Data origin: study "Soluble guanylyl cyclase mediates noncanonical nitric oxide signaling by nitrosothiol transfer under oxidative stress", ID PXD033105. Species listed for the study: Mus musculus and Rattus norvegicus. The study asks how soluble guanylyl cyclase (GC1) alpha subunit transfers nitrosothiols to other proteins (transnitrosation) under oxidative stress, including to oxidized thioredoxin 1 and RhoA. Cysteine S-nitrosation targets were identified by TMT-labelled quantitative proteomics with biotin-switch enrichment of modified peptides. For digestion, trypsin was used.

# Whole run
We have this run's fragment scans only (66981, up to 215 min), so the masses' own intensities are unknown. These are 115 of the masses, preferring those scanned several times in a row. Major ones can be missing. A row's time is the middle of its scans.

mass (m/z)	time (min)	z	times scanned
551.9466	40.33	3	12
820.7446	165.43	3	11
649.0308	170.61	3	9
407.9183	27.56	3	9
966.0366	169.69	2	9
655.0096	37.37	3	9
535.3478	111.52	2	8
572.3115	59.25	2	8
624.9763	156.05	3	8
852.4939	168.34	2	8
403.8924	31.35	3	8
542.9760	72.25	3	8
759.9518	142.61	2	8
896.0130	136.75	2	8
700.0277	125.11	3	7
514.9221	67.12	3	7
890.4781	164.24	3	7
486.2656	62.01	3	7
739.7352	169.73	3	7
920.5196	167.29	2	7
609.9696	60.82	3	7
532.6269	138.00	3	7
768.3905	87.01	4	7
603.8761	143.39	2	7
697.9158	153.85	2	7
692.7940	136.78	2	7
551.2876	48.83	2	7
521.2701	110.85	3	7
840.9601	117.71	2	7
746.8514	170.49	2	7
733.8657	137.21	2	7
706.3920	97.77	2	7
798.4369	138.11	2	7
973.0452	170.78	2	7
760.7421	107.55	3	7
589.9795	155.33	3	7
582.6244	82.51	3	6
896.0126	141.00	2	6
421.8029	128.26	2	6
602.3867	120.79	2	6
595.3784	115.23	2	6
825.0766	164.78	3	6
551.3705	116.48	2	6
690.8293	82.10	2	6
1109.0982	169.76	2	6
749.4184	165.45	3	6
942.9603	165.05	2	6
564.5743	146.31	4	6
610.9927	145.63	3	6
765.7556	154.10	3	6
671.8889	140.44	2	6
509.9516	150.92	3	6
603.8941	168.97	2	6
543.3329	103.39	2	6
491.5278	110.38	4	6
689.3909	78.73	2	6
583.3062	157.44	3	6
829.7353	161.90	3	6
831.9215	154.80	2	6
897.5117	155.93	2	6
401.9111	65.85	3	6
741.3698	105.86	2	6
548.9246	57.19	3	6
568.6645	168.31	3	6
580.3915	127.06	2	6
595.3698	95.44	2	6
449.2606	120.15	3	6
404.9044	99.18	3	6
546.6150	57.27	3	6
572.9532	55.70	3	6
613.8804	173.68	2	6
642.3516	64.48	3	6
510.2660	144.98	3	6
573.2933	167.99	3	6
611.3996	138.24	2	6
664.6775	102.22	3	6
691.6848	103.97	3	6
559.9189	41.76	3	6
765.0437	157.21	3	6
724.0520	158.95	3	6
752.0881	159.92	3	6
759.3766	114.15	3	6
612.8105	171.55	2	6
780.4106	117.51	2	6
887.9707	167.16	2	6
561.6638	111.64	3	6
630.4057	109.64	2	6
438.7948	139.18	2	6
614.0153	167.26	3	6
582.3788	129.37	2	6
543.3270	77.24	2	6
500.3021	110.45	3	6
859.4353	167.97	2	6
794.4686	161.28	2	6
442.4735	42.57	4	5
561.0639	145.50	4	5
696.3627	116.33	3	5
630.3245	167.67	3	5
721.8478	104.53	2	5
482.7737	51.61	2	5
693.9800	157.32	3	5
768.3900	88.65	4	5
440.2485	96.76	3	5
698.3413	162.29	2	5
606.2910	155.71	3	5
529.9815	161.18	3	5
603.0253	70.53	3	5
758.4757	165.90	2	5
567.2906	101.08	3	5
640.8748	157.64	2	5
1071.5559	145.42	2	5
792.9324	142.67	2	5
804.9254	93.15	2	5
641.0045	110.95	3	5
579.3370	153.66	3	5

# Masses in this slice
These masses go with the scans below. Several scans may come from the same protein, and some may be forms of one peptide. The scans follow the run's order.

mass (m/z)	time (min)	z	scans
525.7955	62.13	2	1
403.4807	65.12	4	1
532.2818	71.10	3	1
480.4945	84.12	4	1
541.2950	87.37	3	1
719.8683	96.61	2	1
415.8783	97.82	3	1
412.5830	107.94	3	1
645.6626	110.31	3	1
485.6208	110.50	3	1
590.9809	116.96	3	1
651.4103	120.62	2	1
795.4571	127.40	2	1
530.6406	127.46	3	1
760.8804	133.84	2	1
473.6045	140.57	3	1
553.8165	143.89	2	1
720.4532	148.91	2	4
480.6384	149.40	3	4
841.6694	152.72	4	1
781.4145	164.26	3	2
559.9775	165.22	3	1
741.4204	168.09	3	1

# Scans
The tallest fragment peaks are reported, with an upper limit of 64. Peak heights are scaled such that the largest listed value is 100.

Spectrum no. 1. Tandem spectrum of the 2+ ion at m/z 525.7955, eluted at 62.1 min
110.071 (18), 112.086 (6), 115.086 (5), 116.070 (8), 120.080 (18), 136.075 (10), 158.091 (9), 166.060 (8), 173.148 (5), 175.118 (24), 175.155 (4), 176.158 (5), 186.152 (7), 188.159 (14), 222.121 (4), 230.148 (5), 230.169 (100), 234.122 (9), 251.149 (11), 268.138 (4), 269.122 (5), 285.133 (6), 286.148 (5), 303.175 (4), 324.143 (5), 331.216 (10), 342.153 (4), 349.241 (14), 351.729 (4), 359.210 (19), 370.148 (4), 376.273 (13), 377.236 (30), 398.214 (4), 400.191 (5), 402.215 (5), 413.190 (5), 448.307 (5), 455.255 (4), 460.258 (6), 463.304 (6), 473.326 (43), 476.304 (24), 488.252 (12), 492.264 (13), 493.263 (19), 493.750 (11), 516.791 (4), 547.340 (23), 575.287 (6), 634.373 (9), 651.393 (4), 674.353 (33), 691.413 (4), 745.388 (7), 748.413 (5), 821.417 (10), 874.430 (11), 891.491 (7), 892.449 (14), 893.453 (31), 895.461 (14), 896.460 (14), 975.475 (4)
Peak labels: 175.118 y(1) +R, 303.175 y(2) +Q, 575.287 y(5) +ASN, 674.353 y(6) +V, 377.236 b(1) +[TMT6plex]-F, 476.304 b(2) +V, 547.340 b(3) +A, 634.373 b(4) +S, 748.413 b(5) +N, 158.091 y(1)-NH3, 286.148 y(2)-NH3, 400.191 y(3)-NH3, 349.241 a(1), 448.307 a(2), 516.791 prec-H2O 2+, 112.086 Imm-R-NH3, 120.080 Imm-F, 230.169 intact tag
Putative peptide: [TMT6plex]-FVASNQR (prob. 0.99)

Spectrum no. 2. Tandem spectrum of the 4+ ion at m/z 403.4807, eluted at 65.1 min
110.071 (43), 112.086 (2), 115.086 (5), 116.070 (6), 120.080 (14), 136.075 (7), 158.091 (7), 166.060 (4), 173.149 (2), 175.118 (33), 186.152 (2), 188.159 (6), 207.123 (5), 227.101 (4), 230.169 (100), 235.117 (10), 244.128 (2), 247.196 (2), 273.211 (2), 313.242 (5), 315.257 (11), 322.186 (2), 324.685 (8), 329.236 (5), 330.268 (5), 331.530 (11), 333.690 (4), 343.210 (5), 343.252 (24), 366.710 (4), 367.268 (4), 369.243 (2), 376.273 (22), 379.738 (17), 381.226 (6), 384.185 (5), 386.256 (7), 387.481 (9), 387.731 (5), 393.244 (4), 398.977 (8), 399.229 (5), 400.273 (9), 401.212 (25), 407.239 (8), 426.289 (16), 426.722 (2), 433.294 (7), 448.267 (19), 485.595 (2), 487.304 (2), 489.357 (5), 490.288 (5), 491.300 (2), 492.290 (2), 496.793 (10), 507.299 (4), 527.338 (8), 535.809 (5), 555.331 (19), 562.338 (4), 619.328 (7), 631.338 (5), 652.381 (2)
Peak labels: 175.118 y(1) +R, 401.212 y(3) +PE, 379.738 y(4) 2+ +K[TMT6plex], 448.267 y(5) 2+ +H, 496.793 y(6) 2+ +P, 331.530 y(6) 3+, 343.252 b(1) +[TMT6plex]-L, 490.288 b(2) +M[Oxidation], 619.328 b(3) +E, 158.091 y(1)-NH3, 384.185 y(3)-NH3, 426.289 b(2)-CH4SO, 555.331 b(3)-CH4SO, 652.381 b(4)-CH4SO, 315.257 a(1), 387.481 prec-CH4SO 4+, 398.977 prec-H2O 4+, 110.071 Imm-H, 112.086 Imm-R-NH3, 230.169 intact tag, 387.731 prec-CH4SO 4+ iso1, 399.229 prec-H2O 4+ iso1
Putative peptide: [TMT6plex]-LM[Oxidation]EPHK[TMT6plex]PER (prob. 0.99)

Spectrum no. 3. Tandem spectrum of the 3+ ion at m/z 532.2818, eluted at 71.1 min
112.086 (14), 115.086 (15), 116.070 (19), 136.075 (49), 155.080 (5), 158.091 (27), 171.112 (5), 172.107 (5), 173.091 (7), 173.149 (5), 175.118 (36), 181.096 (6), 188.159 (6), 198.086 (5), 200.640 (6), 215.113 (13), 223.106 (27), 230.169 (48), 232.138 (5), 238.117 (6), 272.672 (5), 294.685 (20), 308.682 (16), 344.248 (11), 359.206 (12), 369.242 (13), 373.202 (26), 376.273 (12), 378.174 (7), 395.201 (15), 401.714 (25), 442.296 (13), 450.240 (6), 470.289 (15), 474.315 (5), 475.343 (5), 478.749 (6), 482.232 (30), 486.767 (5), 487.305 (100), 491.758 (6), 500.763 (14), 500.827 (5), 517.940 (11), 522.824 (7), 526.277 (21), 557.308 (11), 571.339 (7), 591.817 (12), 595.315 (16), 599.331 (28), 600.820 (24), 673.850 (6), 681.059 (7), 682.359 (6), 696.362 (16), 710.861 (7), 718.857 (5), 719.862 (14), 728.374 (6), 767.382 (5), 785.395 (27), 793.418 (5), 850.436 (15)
Peak labels: 175.118 y(1) +R, 232.138 y(2) +G, 395.201 y(3) +Y, 482.232 y(4) +S, 595.315 y(5) +L, 696.362 y(6) +T, 793.418 y(7) +P, 850.436 y(8) +G, 308.682 b(3) 2+ +[TMT6plex]-RTE, 373.202 b(4) 2+ +E, 401.714 b(5) 2+ +G, 450.240 b(6) 2+ +P, 500.763 b(7) 2+ +T, 557.308 b(8) 2+ +L, 600.820 b(9) 2+ +S, 682.359 b(10) 2+ +Y, 710.861 b(11) 2+ +G, 158.091 y(1)-NH3, 215.113 y(2)-NH3, 378.174 y(3)-NH3, 470.289 b(2)-NH3, 599.331 b(3)-NH3, 728.374 b(4)-NH3, 785.395 b(5)-NH3, 491.758 b(7)-H2O 2+, 591.817 b(9)-H2O 2+, 526.277 prec-H2O 3+, 155.080 int GP, 112.086 Imm-R-NH3, 136.075 Imm-Y, 230.169 intact tag
Putative peptide: [TMT6plex]-RTEEGPTLSYGR (prob. 0.99)

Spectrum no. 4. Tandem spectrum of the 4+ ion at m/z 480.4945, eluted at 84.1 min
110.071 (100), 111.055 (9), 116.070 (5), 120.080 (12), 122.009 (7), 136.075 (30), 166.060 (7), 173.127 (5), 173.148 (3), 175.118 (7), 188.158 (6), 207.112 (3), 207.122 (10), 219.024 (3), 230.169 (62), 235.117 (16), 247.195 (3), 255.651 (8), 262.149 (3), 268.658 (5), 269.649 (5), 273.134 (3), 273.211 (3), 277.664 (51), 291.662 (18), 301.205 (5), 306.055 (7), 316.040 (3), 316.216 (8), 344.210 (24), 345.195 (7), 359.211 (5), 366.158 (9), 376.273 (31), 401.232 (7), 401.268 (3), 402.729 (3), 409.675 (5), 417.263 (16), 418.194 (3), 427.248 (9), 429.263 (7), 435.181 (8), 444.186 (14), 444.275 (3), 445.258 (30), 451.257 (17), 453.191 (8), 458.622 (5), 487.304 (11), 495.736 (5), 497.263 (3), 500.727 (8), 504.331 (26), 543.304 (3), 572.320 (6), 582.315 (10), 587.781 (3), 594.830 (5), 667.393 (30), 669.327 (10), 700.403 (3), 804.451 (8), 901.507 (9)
Peak labels: 376.273 y(1) +K[TMT6plex], 504.331 y(2) +Q, 667.393 y(3) +Y, 804.451 y(4) +H, 402.729 y(4) 2+, 901.507 y(5) +P, 451.257 y(5) 2+, 594.830 y(8) 2+ +SSL, 669.327 y(9) 2+ +C[Methylthio], 344.210 b(1) +[TMT6plex]-N, 445.258 b(2) +T, 582.315 b(3) +H, 291.662 b(3) 2+, 366.158 b(4) 2+ +C[Methylthio], 409.675 b(5) 2+ +S, 453.191 b(6) 2+ +S, 418.194 b(9) 3+ +LPH, 487.304 y(2)-NH3, 427.248 b(2)-H2O, 444.186 b(6)-H2O 2+, 500.727 b(7)-H2O 2+, 316.216 a(1), 417.263 a(2), 207.122 int PH-CO, 235.117 int PH, 110.071 Imm-H, 136.075 Imm-Y, 230.169 intact tag
Putative peptide: [TMT6plex]-NTHC[Methylthio]SSLPHYQK[TMT6plex] (prob. 0.99)

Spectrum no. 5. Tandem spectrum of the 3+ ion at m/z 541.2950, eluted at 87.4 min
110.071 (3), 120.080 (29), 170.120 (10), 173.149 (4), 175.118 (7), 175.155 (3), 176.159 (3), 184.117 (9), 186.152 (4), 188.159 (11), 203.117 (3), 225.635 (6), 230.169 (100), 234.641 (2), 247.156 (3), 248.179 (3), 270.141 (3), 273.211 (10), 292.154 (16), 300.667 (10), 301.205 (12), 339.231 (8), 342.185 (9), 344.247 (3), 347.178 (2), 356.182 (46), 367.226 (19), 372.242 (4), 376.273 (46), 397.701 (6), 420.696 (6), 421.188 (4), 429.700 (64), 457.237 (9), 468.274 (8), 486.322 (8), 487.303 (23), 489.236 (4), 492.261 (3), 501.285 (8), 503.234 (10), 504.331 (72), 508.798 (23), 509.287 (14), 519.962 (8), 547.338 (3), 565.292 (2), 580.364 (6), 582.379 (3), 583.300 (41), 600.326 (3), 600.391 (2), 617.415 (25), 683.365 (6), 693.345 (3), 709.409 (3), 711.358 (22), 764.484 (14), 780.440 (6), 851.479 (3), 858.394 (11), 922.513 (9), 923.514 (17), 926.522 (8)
Peak labels: 376.273 y(1) +K[TMT6plex], 504.331 y(2) +Q, 617.415 y(3) +L, 764.484 y(4) +F, 367.226 b(1) +[TMT6plex]-H, 184.117 b(1) 2+, 468.274 b(2) +T, 234.641 b(2) 2+, 583.300 b(3) +D, 292.154 b(3) 2+, 711.358 b(4) +Q, 356.182 b(4) 2+, 858.394 b(5) +M[Oxidation], 429.700 b(5) 2+, 503.234 b(6) 2+ +F, 486.322 y(2)-H2O, 487.303 y(2)-NH3, 600.391 y(3)-NH3, 225.635 b(2)-H2O 2+, 565.292 b(3)-H2O, 693.345 b(4)-H2O, 347.178 b(4)-H2O 2+, 420.696 b(5)-H2O 2+, 421.188 b(5)-NH3 2+, 339.231 a(1), 683.365 a(4), 519.962 prec-CH4SO 3+, 110.071 Imm-H, 120.080 Imm-F, 230.169 intact tag
Putative peptide: [TMT6plex]-HTDQM[Oxidation]FLQK[TMT6plex] (prob. 0.99)

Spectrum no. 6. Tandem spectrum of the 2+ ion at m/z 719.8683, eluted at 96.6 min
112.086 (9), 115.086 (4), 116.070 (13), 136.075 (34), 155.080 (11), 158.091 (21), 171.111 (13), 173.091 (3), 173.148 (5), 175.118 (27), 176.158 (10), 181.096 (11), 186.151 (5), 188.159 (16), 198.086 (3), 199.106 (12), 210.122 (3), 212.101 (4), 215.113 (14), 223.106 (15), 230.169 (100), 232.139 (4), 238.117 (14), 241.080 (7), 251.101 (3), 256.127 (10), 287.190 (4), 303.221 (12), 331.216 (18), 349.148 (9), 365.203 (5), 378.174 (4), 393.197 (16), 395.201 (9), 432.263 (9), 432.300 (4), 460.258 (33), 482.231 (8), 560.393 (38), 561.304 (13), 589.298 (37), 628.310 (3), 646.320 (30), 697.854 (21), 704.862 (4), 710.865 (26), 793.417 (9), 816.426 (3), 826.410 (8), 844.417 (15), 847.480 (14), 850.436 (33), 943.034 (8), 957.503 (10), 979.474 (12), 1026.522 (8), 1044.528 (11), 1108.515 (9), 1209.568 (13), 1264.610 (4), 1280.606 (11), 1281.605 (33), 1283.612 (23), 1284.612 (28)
Relative to scan 3, this peptide measures about 156.10 Da lighter. Recurring here: scan 3's y(1), y(2), y(3), y(4), y(7) and y(8).
Peak labels: 175.118 y(1) +R, 232.139 y(2) +G, 395.201 y(3) +Y, 482.231 y(4) +S, 793.417 y(7) +PTL, 850.436 y(8) +G, 979.474 y(9) +E, 1108.515 y(10) +E, 331.216 b(1) +[TMT6plex]-T, 460.258 b(2) +E, 589.298 b(3) +E, 646.320 b(4) +G, 844.417 b(6) +PT, 957.503 b(7) +L, 1044.528 b(8) +S, 1264.610 b(10) +YG, 158.091 y(1)-NH3, 215.113 y(2)-NH3, 378.174 y(3)-NH3, 628.310 b(4)-H2O, 826.410 b(6)-H2O, 1026.522 b(8)-H2O, 303.221 a(1), 432.263 a(2), 561.304 a(3), 816.426 a(6), 710.865 prec-H2O 2+, 155.080 int GP, 171.111 int PT-CO, 181.096 int PT-H2O, 199.106 int PT, 223.106 int SY-CO, 238.117 int GPT-H2O, 251.101 int SY, 256.127 int GPT, 112.086 Imm-R-NH3, 136.075 Imm-Y, 230.169 intact tag
Putative peptide: [TMT6plex]-TEEGPTLSYGR (prob. 0.99)

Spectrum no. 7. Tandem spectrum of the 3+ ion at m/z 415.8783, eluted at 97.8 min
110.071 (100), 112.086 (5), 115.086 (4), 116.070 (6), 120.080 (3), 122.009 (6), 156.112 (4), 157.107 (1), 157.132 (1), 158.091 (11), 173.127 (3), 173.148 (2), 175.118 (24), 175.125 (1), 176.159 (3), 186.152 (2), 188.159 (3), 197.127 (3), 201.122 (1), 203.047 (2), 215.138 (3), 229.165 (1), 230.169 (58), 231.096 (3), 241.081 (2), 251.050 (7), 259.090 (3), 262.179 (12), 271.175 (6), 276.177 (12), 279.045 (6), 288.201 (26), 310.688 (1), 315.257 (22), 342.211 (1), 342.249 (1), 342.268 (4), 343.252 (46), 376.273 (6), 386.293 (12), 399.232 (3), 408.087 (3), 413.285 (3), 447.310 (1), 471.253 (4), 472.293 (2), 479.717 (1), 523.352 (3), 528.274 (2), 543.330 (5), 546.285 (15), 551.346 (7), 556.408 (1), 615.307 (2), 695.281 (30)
Peak labels: 175.118 y(1) +R, 288.201 y(2) +L, 546.285 y(4) +EE, 695.281 y(5) +C[Methylthio], 343.252 b(1) +[TMT6plex]-L, 551.346 b(3) +AH, 276.177 b(3) 2+, 479.717 b(6) 2+ +C[Methylthio]EE, 157.107 y(1)-H2O, 158.091 y(1)-NH3, 271.175 y(2)-NH3, 399.232 y(3)-H2O, 528.274 y(4)-H2O, 315.257 a(1), 386.293 a(2), 523.352 a(3), 231.096 int EE-CO, 241.081 int EE-H2O, 251.050 int C[Methylthio]E-CO, 259.090 int EE, 279.045 int C[Methylthio]E, 408.087 int C[Methylthio]EE, 110.071 Imm-H, 112.086 Imm-R-NH3, 230.169 intact tag
Putative peptide: [TMT6plex]-LAHC[Methylthio]EELR (prob. 0.95)

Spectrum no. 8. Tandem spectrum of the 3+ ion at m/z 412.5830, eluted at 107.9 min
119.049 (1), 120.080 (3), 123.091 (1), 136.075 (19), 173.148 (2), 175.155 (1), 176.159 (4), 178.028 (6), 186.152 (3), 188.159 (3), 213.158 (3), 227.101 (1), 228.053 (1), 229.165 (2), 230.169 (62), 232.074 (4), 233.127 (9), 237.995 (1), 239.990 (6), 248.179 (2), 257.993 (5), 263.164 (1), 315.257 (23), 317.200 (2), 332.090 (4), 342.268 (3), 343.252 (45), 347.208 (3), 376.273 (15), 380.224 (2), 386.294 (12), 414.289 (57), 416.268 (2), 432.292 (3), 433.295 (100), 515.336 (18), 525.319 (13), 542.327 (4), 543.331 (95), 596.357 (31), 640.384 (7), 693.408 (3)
Peak labels: 376.273 y(1) +K[TMT6plex], 433.295 y(2) +G, 596.357 y(3) +Y, 693.408 y(4) +P, 347.208 y(4) 2+, 343.252 b(1) +[TMT6plex]-L, 414.289 b(2) +A, 543.331 b(3) +E, 640.384 b(4) +P, 416.268 y(2)-NH3, 525.319 b(3)-H2O, 315.257 a(1), 386.294 a(2), 515.336 a(3), 227.101 int EP, 136.075 Imm-Y, 230.169 intact tag
Putative peptide: [TMT6plex]-LAEPYGK[TMT6plex] (prob. 0.99)

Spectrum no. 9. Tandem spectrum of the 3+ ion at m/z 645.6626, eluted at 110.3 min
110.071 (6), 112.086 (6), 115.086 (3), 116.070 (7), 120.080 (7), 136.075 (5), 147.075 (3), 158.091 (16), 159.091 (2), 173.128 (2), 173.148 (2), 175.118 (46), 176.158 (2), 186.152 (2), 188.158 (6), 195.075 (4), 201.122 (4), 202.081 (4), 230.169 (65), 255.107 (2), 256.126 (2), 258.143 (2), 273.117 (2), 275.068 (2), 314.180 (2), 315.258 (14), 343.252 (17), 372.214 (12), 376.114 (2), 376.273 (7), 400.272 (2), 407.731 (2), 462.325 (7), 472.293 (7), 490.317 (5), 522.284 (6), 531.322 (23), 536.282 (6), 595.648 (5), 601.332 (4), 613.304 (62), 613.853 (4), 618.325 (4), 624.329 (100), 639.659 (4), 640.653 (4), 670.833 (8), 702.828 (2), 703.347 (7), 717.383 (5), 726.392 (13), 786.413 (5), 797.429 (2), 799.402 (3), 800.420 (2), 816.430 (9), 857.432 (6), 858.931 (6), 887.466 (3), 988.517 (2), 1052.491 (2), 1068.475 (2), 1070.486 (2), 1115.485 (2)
Peak labels: 175.118 y(1) +R, 531.322 y(5), 717.383 y(7) +AD, 343.252 b(1) +[TMT6plex]-I, 472.293 b(2) +E, 372.214 b(4) 2+ +RD, 407.731 b(5) 2+ +A, 536.282 b(7) 2+ +QE, 702.828 b(10) 2+ +M[Oxidation]AD, 158.091 y(1)-NH3, 314.180 y(3)-NH3, 800.420 y(8)-CH4SO, 726.392 b(4)-NH3, 797.429 b(5)-NH3, 315.258 a(1), 624.329 prec-CH4SO 3+, 639.659 prec-H2O 3+, 258.143 int SLG, 112.086 Imm-R-NH3, 230.169 intact tag
Putative peptide: [TMT6plex]-IERDAQEM[Oxidation]ADSLGVR (prob. 0.99)

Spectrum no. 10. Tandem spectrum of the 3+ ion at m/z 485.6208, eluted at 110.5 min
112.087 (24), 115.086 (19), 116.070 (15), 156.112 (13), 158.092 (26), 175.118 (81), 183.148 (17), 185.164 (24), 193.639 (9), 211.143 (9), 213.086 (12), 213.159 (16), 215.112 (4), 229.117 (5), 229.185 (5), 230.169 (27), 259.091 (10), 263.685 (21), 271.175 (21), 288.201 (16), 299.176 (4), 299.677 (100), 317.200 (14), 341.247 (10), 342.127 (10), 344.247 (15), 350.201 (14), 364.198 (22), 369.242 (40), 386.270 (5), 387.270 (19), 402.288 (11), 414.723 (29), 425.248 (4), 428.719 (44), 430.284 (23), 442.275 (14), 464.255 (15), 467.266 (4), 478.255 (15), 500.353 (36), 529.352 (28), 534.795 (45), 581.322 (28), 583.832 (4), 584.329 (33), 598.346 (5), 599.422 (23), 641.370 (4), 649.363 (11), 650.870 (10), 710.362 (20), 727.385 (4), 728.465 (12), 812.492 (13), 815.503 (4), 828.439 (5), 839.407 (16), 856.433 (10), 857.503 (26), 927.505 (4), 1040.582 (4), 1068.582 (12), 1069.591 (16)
Peak labels: 175.118 y(1) +R, 288.201 y(2) +L, 387.270 y(3) +V, 500.353 y(4) +L, 599.422 y(5) +V, 728.465 y(6) +E, 857.503 y(7) +E, 1069.591 y(9) +PD, 386.270 b(1) +[TMT6plex]-R, 193.639 b(1) 2+, 598.346 b(3) +PD, 299.677 b(3) 2+, 727.385 b(4) +E, 364.198 b(4) 2+, 856.433 b(5) +E, 428.719 b(5) 2+, 478.255 b(6) 2+ +V, 1068.582 b(7) +L, 534.795 b(7) 2+, 584.329 b(8) 2+ +V, 158.092 y(1)-NH3, 271.175 y(2)-NH3, 581.322 b(3)-NH3, 710.362 b(4)-NH3, 839.407 b(5)-NH3, 828.439 a(5), 1040.582 a(7), 185.164 int VL-CO, 213.086 int PD, 213.159 int VL, 229.117 int EV, 259.091 int EE, 342.127 int PDE, 112.087 Imm-R-NH3, 230.169 intact tag
Putative peptide: [TMT6plex]-RPDEEVLVLR (prob. 0.99)

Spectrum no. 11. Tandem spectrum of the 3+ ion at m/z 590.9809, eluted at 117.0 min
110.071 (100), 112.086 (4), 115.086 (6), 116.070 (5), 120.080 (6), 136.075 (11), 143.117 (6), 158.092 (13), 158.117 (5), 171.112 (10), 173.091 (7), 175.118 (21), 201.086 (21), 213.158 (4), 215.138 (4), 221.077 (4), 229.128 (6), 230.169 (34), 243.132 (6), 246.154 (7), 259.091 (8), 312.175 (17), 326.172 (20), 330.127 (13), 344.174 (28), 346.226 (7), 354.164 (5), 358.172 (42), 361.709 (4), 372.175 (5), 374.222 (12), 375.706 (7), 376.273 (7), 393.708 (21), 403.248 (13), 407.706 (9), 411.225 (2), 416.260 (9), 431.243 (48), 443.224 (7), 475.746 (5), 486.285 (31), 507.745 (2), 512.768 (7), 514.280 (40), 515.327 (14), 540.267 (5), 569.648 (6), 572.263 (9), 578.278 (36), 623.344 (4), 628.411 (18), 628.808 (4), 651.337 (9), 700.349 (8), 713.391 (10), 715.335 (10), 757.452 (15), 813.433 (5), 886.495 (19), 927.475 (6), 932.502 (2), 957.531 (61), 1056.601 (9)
Peak labels: 175.118 y(1) +R, 246.154 y(2) +A, 416.260 y(4) +AV, 515.327 y(5) +V, 628.411 y(6) +L, 757.452 y(7) +E, 886.495 y(8) +E, 957.531 y(9) +A, 1056.601 y(10) +V, 374.222 b(2) +[TMT6plex]-GS, 431.243 b(3) +G, 578.278 b(4) +M[Oxidation], 715.335 b(5) +H, 358.172 b(5) 2+, 407.706 b(6) 2+ +V, 443.224 b(7) 2+ +A, 507.745 b(8) 2+ +E, 572.263 b(9) 2+ +E, 628.808 b(10) 2+ +L, 158.092 y(1)-NH3, 229.128 y(2)-NH3, 514.280 b(4)-CH4SO, 651.337 b(5)-CH4SO, 346.226 a(2), 403.248 a(3), 569.648 prec-CH4SO 3+, 143.117 int VA-CO, 171.112 int VA, 173.091 int AE-CO, 201.086 int AE, 213.158 int LV, 215.138 int EL-CO, 243.132 int EL, 259.091 int EE, 330.127 int AEE, 354.164 int EEL-H2O, 372.175 int EEL, 110.071 Imm-H, 112.086 Imm-R-NH3, 230.169 intact tag
Putative peptide: [TMT6plex]-GSGM[Oxidation]HVAEELVAVAR (prob. 0.99)

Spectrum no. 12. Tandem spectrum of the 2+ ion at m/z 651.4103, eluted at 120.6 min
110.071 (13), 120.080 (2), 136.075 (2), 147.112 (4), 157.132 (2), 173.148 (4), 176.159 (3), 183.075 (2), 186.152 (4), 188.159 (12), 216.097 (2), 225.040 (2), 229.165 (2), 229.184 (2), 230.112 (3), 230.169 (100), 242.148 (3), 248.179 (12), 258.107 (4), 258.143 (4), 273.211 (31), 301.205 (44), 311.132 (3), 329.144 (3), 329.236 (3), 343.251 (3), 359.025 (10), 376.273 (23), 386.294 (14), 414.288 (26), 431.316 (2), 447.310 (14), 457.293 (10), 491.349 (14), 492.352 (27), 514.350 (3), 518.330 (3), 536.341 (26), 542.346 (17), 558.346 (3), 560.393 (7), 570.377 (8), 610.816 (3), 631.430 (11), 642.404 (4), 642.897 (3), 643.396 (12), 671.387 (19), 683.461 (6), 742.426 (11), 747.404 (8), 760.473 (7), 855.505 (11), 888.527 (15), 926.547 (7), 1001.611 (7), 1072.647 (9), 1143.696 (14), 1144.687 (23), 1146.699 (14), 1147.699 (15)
Peak labels: 376.273 y(1) +K[TMT6plex], 447.310 y(2) +A, 560.393 y(3) +L, 631.430 y(4) +A, 760.473 y(5) +E, 888.527 y(6) +Q, 1001.611 y(7) +I, 301.205 b(1) +[TMT6plex]-A, 414.288 b(2) +I, 542.346 b(3) +Q, 671.387 b(4) +E, 742.426 b(5) +A, 855.505 b(6) +L, 926.547 b(7) +A, 273.211 a(1), 386.294 a(2), 514.350 a(3), 643.396 a(4), 642.404 prec-H2O 2+, 642.897 prec-NH3 2+, 230.112 int QE-CO, 242.148 int IQ, 258.107 int QE, 311.132 int QEA-H2O, 329.144 int QEA, 230.169 intact tag
Putative peptide: [TMT6plex]-AIQEALAK[TMT6plex] (prob. 0.99)

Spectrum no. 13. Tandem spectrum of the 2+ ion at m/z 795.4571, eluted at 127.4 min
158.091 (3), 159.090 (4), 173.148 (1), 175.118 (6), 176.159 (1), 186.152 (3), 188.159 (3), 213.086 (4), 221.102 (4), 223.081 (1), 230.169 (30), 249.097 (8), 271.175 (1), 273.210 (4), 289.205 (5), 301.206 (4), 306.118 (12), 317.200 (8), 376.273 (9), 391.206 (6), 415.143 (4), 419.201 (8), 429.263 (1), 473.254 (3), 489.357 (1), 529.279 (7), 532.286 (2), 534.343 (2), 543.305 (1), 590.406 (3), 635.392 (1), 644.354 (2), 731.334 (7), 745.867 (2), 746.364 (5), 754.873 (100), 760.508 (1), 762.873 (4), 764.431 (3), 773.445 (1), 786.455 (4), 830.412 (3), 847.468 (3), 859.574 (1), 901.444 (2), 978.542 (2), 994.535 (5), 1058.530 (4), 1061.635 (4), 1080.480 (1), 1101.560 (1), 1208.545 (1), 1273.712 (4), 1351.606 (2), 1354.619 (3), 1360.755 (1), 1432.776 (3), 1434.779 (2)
Peak labels: 376.273 y(1) +K[TMT6plex], 489.357 y(2) +L, 590.406 y(3) +T, 760.508 y(5) +AV, 859.574 y(6) +V, 1061.635 y(8) +SD, 1273.712 y(10) +PD, 317.200 b(1) +[TMT6plex]-S, 529.279 b(3) +PD, 731.334 b(5) +SD, 830.412 b(6) +V, 901.444 b(7) +A, 1101.560 b(9) +VT, 289.205 a(1), 786.455 prec-H2O 2+, 230.169 intact tag
Putative peptide: [TMT6plex]-SPDSDVAVTLK[TMT6plex] (prob. 0.99)

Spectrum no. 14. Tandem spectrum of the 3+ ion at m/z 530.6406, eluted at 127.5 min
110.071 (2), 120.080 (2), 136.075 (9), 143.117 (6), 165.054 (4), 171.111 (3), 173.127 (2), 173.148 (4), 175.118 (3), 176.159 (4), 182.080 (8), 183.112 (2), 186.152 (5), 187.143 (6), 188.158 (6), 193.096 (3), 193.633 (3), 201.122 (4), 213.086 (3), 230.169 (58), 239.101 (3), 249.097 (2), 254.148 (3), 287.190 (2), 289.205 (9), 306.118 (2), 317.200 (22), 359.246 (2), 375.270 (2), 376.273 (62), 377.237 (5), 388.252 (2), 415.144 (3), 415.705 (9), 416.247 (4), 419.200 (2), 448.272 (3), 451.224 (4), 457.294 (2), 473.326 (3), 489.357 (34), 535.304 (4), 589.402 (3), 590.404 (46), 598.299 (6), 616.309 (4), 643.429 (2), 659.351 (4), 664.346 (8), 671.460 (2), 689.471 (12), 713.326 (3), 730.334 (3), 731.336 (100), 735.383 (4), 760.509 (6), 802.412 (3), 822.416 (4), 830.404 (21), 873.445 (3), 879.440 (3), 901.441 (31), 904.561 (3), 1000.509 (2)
The same neutral mass as scan 13, at another charge and at about the same time. Shared peaks include that scan's b(1), b(5), b(6), b(7), y(1), y(2), y(3) and y(5).
Peak labels: 376.273 y(1) +K[TMT6plex], 489.357 y(2) +L, 590.404 y(3) +T, 689.471 y(4) +V, 760.509 y(5) +A, 317.200 b(1) +[TMT6plex]-S, 616.309 b(4) +PDS, 731.336 b(5) +D, 830.404 b(6) +V, 901.441 b(7) +A, 1000.509 b(8) +V, 359.246 y(1)-NH3, 287.190 y(3)-NH3 2+, 671.460 y(4)-H2O, 598.299 b(4)-H2O, 713.326 b(5)-H2O, 289.205 a(1), 802.412 a(6), 873.445 a(7), 143.117 int VA-CO, 171.111 int VA, 173.127 int VT-CO, 183.112 int VT-H2O, 201.122 int VT, 213.086 int PD, 415.144 int PDSD, 230.169 intact tag
Putative peptide: [TMT6plex]-SPDSDVAVTLK[TMT6plex] (prob. 0.99)

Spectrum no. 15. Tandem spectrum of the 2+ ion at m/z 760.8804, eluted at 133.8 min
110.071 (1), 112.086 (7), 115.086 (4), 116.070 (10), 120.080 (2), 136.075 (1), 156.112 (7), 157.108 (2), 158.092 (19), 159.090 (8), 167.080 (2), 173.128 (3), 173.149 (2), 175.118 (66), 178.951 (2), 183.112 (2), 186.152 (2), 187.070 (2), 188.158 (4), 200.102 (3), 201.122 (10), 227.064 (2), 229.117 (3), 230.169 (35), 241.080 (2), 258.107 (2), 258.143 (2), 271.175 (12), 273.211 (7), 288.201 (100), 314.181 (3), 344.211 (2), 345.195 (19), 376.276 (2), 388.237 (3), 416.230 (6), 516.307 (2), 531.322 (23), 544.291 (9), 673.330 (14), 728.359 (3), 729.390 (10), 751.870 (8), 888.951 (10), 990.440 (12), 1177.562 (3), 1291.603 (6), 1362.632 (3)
Peak labels: 175.118 y(1) +R, 531.322 y(5), 345.195 b(1) +[TMT6plex]-D, 416.230 b(2) +A, 544.291 b(3) +Q, 673.330 b(4) +E, 990.440 b(7) +MAD, 157.108 y(1)-H2O, 158.092 y(1)-NH3, 314.181 y(3)-NH3, 388.237 a(2), 751.870 prec-H2O 2+, 173.128 int SL-CO, 183.112 int SL-H2O, 187.070 int AD, 200.102 int AQ, 201.122 int SL, 258.107 int QE, 258.143 int SLG, 112.086 Imm-R-NH3, 230.169 intact tag
Putative peptide: [TMT6plex]-DAQEMADSLGVR (prob. 0.99)

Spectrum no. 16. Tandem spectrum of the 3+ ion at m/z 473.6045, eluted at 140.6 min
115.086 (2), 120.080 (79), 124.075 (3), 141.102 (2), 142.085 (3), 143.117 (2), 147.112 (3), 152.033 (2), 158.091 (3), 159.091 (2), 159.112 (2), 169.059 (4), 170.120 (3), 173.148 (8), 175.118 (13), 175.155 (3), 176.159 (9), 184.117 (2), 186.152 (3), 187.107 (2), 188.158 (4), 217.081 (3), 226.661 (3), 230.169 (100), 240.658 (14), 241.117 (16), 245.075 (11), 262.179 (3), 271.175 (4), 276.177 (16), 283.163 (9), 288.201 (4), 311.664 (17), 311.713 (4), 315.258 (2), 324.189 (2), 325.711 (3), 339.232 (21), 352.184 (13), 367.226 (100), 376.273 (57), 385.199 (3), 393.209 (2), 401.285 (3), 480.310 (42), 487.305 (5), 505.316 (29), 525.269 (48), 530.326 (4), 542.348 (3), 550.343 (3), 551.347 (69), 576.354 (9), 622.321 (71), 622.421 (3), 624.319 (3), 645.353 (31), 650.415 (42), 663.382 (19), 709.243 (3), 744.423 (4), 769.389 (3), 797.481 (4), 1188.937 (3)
Peak labels: 376.273 y(1) +K[TMT6plex], 525.269 y(2) +C[Methylthio], 622.321 y(3) +P, 311.664 y(3) 2+, 769.389 y(4) +F, 385.199 y(4) 2+, 367.226 b(1) +[TMT6plex]-H, 184.117 b(1) 2+, 480.310 b(2) +I, 240.658 b(2) 2+, 551.347 b(3) +A, 276.177 b(3) 2+, 650.415 b(4) +V, 325.711 b(4) 2+, 797.481 b(5) +F, 339.232 a(1), 622.421 a(4), 120.080 Imm-F, 230.169 intact tag
Putative peptide: [TMT6plex]-HIAVFPC[Methylthio]K[TMT6plex] (prob. 0.99)

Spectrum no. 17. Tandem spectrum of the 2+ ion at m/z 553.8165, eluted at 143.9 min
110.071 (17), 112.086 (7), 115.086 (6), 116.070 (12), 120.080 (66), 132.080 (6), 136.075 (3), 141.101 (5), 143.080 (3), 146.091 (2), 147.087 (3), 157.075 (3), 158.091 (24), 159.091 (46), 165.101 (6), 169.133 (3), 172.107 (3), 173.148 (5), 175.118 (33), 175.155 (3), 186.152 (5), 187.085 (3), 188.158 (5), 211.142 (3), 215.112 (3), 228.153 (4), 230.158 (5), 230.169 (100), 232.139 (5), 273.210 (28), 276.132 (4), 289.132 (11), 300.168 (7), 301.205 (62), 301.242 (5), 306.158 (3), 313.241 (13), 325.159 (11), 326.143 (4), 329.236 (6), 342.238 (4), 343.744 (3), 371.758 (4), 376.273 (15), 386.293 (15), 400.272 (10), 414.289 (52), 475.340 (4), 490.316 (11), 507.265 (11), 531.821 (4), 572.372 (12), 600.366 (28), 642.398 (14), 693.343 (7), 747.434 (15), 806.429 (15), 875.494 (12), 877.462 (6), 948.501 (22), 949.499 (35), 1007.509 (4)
Peak labels: 175.118 y(1) +R, 232.139 y(2) +G, 507.265 y(4) +FQ, 693.343 y(5) +W, 806.429 y(6) +L, 301.205 b(1) +[TMT6plex]-A, 414.289 b(2) +L, 600.366 b(3) +W, 747.434 b(4) +F, 875.494 b(5) +Q, 158.091 y(1)-NH3, 215.112 y(2)-NH3, 273.210 a(1), 386.293 a(2), 572.372 a(3), 276.132 int FQ, 300.168 int LW, 112.086 Imm-R-NH3, 120.080 Imm-F, 159.091 Imm-W, 230.169 intact tag
Putative peptide: [TMT6plex]-ALWFQGR (prob. 0.99)

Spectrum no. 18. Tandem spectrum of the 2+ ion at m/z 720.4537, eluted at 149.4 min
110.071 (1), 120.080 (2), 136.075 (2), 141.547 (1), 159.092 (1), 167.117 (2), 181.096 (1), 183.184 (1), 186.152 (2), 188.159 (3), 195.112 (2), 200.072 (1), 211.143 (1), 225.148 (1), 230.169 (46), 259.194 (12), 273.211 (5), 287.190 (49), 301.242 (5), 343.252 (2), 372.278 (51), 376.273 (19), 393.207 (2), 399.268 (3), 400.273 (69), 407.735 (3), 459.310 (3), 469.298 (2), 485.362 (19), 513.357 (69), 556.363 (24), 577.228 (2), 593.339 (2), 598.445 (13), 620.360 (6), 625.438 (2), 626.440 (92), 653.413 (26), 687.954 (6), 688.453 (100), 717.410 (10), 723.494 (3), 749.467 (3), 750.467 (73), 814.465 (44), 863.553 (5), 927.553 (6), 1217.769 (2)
Peak labels: 376.273 y(1) +K[TMT6plex], 620.360 y(3) +PM[Oxidation], 717.410 y(4) +P, 814.465 y(5) +P, 407.735 y(5) 2+, 927.553 y(6) +L, 287.190 b(1) +[TMT6plex]-G, 400.273 b(2) +L, 513.357 b(3) +L, 626.440 b(4) +L, 723.494 b(5) +P, 459.310 y(2)-CH4SO, 556.363 y(3)-CH4SO, 653.413 y(4)-CH4SO, 750.467 y(5)-CH4SO, 863.553 y(6)-CH4SO, 259.194 a(1), 372.278 a(2), 485.362 a(3), 598.445 a(4), 688.453 prec-CH4SO 2+, 167.117 int PP-CO, 195.112 int PP, 211.143 int LP, 230.169 intact tag
Putative peptide: [TMT6plex]-GLLLPPPM[Oxidation]K[TMT6plex] (prob. 0.99)

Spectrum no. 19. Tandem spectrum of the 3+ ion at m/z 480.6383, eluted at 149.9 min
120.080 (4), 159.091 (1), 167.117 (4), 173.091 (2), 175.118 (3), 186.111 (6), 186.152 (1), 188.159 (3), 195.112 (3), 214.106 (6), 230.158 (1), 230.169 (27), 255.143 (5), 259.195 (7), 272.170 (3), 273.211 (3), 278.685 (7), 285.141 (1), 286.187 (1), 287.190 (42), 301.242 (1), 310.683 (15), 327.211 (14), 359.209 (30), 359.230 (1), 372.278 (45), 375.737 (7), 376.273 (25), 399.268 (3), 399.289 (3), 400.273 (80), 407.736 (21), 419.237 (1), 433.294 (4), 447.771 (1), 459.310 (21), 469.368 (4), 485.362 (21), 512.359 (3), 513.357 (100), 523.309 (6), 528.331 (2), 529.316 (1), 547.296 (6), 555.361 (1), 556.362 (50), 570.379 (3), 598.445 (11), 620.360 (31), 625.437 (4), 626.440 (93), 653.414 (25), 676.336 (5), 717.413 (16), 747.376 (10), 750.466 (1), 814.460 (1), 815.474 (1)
The same neutral mass as scan 18, at another charge. Recurring here: that scan's b(2), b(3), b(4), y(1), y(3), y(4), y(5) and y(5) 2+.
Peak labels: 376.273 y(1) +K[TMT6plex], 523.309 y(2) +M[Oxidation], 620.360 y(3) +P, 310.683 y(3) 2+, 717.413 y(4) +P, 359.209 y(4) 2+, 814.460 y(5) +P, 407.736 y(5) 2+, 287.190 b(1) +[TMT6plex]-G, 400.273 b(2) +L, 513.357 b(3) +L, 626.440 b(4) +L, 459.310 y(2)-CH4SO, 556.362 y(3)-CH4SO, 278.685 y(3)-CH4SO 2+, 653.414 y(4)-CH4SO, 327.211 y(4)-CH4SO 2+, 750.466 y(5)-CH4SO, 375.737 y(5)-CH4SO 2+, 259.195 a(1), 372.278 a(2), 485.362 a(3), 598.445 a(4), 167.117 int PP-CO, 195.112 int PP, 230.169 intact tag
Putative peptide: [TMT6plex]-GLLLPPPM[Oxidation]K[TMT6plex] (prob. 0.99)

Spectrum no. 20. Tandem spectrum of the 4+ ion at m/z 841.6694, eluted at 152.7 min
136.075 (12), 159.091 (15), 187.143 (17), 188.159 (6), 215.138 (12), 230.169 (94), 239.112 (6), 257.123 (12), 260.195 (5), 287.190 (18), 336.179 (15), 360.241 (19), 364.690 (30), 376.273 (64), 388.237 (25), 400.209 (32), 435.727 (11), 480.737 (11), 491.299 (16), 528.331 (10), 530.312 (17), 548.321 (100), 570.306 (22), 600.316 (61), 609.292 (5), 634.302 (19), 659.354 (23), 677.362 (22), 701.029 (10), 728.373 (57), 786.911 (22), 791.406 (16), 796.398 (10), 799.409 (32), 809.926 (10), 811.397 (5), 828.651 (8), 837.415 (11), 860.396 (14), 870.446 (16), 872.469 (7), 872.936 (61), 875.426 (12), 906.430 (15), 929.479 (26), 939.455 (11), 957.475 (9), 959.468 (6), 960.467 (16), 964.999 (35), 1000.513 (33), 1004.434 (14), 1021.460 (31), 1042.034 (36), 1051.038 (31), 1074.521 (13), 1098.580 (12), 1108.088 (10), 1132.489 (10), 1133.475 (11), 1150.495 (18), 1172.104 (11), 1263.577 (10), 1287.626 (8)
Peak labels: 376.273 y(1) +K[TMT6plex], 491.299 y(2) +D, 548.321 y(3) +G, 677.362 y(4) +E, 791.406 y(5) +N, 906.430 y(6) +D, 1021.460 y(7) +D, 1150.495 y(8) +E, 1263.577 y(9) +L, 960.467 y(24) 3+, 287.190 b(1) +[TMT6plex]-G, 388.237 b(2) +T, 600.316 b(4) +PD, 728.373 b(6) +AG, 799.409 b(7) +A, 870.446 b(8) +A, 957.475 b(9) +S, 786.911 b(12) 2+ +EEK[TMT6plex], 872.936 b(14) 2+ +GD, 929.479 b(15) 2+ +I, 964.999 b(16) 2+ +A, 1000.513 b(17) 2+ +A, 1051.038 b(18) 2+ +T, 1172.104 b(20) 2+ +LE, 530.312 y(3)-H2O, 659.354 y(4)-H2O, 1004.434 y(7)-NH3, 1132.489 y(8)-H2O, 1133.475 y(8)-NH3, 1042.034 b(18)-H2O 2+, 1098.580 b(19)-H2O 2+, 360.241 a(2), 837.415 prec-NH3 4+, 187.143 int TL-CO, 215.138 int TL, 230.169 intact tag
Putative peptide: [TMT6plex]-GTPDAGAASEEK[TMT6plex]GDIAATLEDDNEGDK[TMT6plex] (prob. 0.99)

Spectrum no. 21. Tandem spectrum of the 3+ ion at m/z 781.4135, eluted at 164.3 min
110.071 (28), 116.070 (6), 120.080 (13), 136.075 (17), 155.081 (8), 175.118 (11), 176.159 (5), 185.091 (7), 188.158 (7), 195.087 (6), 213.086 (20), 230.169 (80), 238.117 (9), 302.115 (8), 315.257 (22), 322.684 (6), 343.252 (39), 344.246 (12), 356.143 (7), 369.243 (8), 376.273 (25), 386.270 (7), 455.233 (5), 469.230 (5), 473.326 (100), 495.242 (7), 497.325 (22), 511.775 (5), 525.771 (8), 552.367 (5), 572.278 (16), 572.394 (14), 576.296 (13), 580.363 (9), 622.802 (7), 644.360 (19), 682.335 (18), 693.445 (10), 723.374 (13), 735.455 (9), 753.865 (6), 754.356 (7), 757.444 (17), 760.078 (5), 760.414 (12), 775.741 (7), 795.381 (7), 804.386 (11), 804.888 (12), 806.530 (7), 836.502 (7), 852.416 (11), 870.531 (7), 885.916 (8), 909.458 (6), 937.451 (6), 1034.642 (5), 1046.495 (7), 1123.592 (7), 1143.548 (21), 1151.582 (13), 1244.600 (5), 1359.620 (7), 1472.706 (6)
Peak labels: 175.118 y(1) +R, 723.374 y(6), 852.416 y(7) +E, 495.242 y(8) 2+ +H, 1046.495 y(9) +G, 1143.548 y(10) +P, 572.278 y(10) 2+, 1244.600 y(11) +T, 622.802 y(11) 2+, 1359.620 y(12) +D, 1472.706 y(13) +I, 343.252 b(1) +[TMT6plex]-I, 497.325 b(3) +PG, 644.360 b(4) +M[Oxidation], 757.444 b(5) +L, 870.531 b(6) +I, 580.363 b(4)-CH4SO, 693.445 b(5)-CH4SO, 806.530 b(6)-CH4SO, 1034.642 b(8)-CH4SO, 315.257 a(1), 760.078 prec-CH4SO 3+, 775.741 prec-NH3 3+, 302.115 int PGM[Oxidation], 110.071 Imm-H, 120.080 Imm-F, 230.169 intact tag, 760.414 prec-CH4SO 3+ iso1
Putative peptide: [TMT6plex]-IPGM[Oxidation]LIIDTPGHESFSNLR (prob. 0.99)

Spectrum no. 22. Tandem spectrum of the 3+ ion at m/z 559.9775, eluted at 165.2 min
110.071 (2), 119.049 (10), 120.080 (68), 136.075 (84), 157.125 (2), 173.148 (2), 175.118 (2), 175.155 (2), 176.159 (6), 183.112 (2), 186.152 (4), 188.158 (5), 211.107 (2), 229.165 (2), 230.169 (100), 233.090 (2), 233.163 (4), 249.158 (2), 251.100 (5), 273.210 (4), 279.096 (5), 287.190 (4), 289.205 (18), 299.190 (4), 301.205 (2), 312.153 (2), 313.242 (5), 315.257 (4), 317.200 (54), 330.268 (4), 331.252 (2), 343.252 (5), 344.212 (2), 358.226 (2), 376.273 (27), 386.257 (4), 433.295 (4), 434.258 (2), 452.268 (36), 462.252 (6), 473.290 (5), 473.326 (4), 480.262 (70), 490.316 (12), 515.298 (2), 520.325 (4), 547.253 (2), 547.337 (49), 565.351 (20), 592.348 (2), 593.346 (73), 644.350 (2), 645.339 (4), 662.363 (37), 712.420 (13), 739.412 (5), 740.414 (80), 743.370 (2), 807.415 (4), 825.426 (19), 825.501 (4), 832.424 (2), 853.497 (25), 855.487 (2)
Peak labels: 376.273 y(1) +K[TMT6plex], 490.316 y(2) +N, 547.337 y(3) +G, 662.363 y(4) +D, 825.426 y(5) +Y, 317.200 b(1) +[TMT6plex]-S, 480.262 b(2) +Y, 593.346 b(3) +I, 740.414 b(4) +F, 853.497 b(5) +I, 473.290 y(2)-NH3, 644.350 y(4)-H2O, 645.339 y(4)-NH3, 807.415 y(5)-H2O, 462.252 b(2)-H2O, 289.205 a(1), 452.268 a(2), 565.351 a(3), 712.420 a(4), 825.501 a(5), 251.100 int YD-CO, 279.096 int YD, 120.080 Imm-F, 136.075 Imm-Y, 230.169 intact tag
Putative peptide: [TMT6plex]-SYIFIYDGNK[TMT6plex] (prob. 0.99)

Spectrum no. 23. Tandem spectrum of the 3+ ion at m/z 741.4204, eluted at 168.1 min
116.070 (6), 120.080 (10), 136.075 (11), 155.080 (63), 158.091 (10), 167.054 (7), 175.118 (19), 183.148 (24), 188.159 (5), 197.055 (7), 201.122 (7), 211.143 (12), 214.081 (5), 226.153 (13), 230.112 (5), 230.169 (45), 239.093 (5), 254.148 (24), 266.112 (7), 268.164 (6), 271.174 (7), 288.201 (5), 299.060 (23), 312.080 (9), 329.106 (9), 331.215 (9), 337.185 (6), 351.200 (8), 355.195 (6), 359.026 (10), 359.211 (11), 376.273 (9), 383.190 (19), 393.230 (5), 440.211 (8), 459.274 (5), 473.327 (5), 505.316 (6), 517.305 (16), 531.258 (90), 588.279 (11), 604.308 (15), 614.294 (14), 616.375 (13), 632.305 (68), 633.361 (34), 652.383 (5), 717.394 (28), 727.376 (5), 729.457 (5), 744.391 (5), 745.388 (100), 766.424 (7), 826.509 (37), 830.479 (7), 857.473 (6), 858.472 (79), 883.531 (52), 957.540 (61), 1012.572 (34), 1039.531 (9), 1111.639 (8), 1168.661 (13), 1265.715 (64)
Peak labels: 175.118 y(1) +R, 288.201 y(2) +I, 517.305 y(4) +TQ, 616.375 y(5) +V, 729.457 y(6) +I, 826.509 y(7) +P, 883.531 y(8) +G, 1012.572 y(9) +E, 1111.639 y(10) +V, 1168.661 y(11) +G, 1265.715 y(12) +P, 633.361 y(12) 2+, 359.211 b(1) +[TMT6plex]-E, 531.258 b(3) +GD, 632.305 b(4) +T, 745.388 b(5) +I, 858.472 b(6) +I, 957.540 b(7) +V, 158.091 y(1)-NH3, 271.174 y(2)-NH3, 614.294 b(4)-H2O, 727.376 b(5)-H2O, 331.215 a(1), 604.308 a(4), 717.394 a(5), 830.479 a(6), 155.080 int PG, 183.148 int PI-CO, 201.122 int VT, 211.143 int PI, 230.112 int TQ, 254.148 int VPG, 268.164 int GPI, 383.190 int PGVE, 440.211 int PGVEG, 230.169 intact tag
Putative peptide: [TMT6plex]-EGDTIIVPGVEGPIVTQIR (prob. 0.99)

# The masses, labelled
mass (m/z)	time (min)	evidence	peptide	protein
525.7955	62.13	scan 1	[TMT6plex]-FVASNQR	Cd47
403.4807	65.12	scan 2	[TMT6plex]-LM[Oxidation]EPHK[TMT6plex]PER	Ppm1f
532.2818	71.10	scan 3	[TMT6plex]-RTEEGPTLSYGR	Matr3
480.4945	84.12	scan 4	[TMT6plex]-NTHC[Methylthio]SSLPHYQK[TMT6plex]	Matr3
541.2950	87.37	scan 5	[TMT6plex]-HTDQM[Oxidation]FLQK[TMT6plex]	Ppm1f
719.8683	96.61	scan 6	[TMT6plex]-TEEGPTLSYGR	Matr3
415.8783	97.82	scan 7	[TMT6plex]-LAHC[Methylthio]EELR	Eif5b
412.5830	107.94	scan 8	[TMT6plex]-LAEPYGK[TMT6plex]	Matr3
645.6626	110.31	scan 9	[TMT6plex]-IERDAQEM[Oxidation]ADSLGVR	Eif5b
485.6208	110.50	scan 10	[TMT6plex]-RPDEEVLVLR	Eif5b
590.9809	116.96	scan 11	[TMT6plex]-GSGM[Oxidation]HVAEELVAVAR	Ppm1f
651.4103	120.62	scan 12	[TMT6plex]-AIQEALAK[TMT6plex]	Eif5b
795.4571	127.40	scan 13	[TMT6plex]-SPDSDVAVTLK[TMT6plex]	Eif5b
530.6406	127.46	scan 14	[TMT6plex]-SPDSDVAVTLK[TMT6plex]	Eif5b
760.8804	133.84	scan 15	[TMT6plex]-DAQEMADSLGVR	Eif5b
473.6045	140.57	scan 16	[TMT6plex]-HIAVFPC[Methylthio]K[TMT6plex]	Eif5b
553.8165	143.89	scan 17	[TMT6plex]-ALWFQGR	Matr3
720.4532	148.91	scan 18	[TMT6plex]-GLLLPPPM[Oxidation]K[TMT6plex]	Eif5b
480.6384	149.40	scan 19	[TMT6plex]-GLLLPPPM[Oxidation]K[TMT6plex]	Eif5b
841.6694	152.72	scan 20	[TMT6plex]-GTPDAGAASEEK[TMT6plex]GDIAATLEDDNEGDK[TMT6plex]	Eif5b
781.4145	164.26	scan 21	[TMT6plex]-IPGM[Oxidation]LIIDTPGHESFSNLR	Eif5b
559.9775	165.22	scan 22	[TMT6plex]-SYIFIYDGNK[TMT6plex]	Cd47
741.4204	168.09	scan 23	[TMT6plex]-EGDTIIVPGVEGPIVTQIR	Eif5b

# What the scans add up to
- Scans 1 and 22: 2 peptides of Leukocyte surface antigen CD47 (Cd47, P97829, Rattus norvegicus). These scans cover residues 63-72 and 289-295 of its 303 residues.
- Scans 2, 5 and 11: 3 peptides of Protein phosphatase 1F (Ppm1f, Q9WVR7, Rattus norvegicus). These scans cover residues 233-241, 284-292 and 380-394 of its 450 residues.
- Scans 3, 4, 6, 8 and 17: 5 peptides of Matrin-3 (Matr3, P43244, Rattus norvegicus). These scans cover residues 149-160, 516-522, 556-562 and 816-827 of its 845 residues.
- Scans 7, 9, 10, 12, 13, 14, 15, 16, 18, 19, 20, 21 and 23: 11 peptides of Eukaryotic translation initiation factor 5B (Eif5b, B2GUV7, Rattus norvegicus). These scans cover residues 276-312, 342-349, 691-709, 763-773, 846-853, 880-907, 1037-1051 and 1082-1089 of its 1216 residues.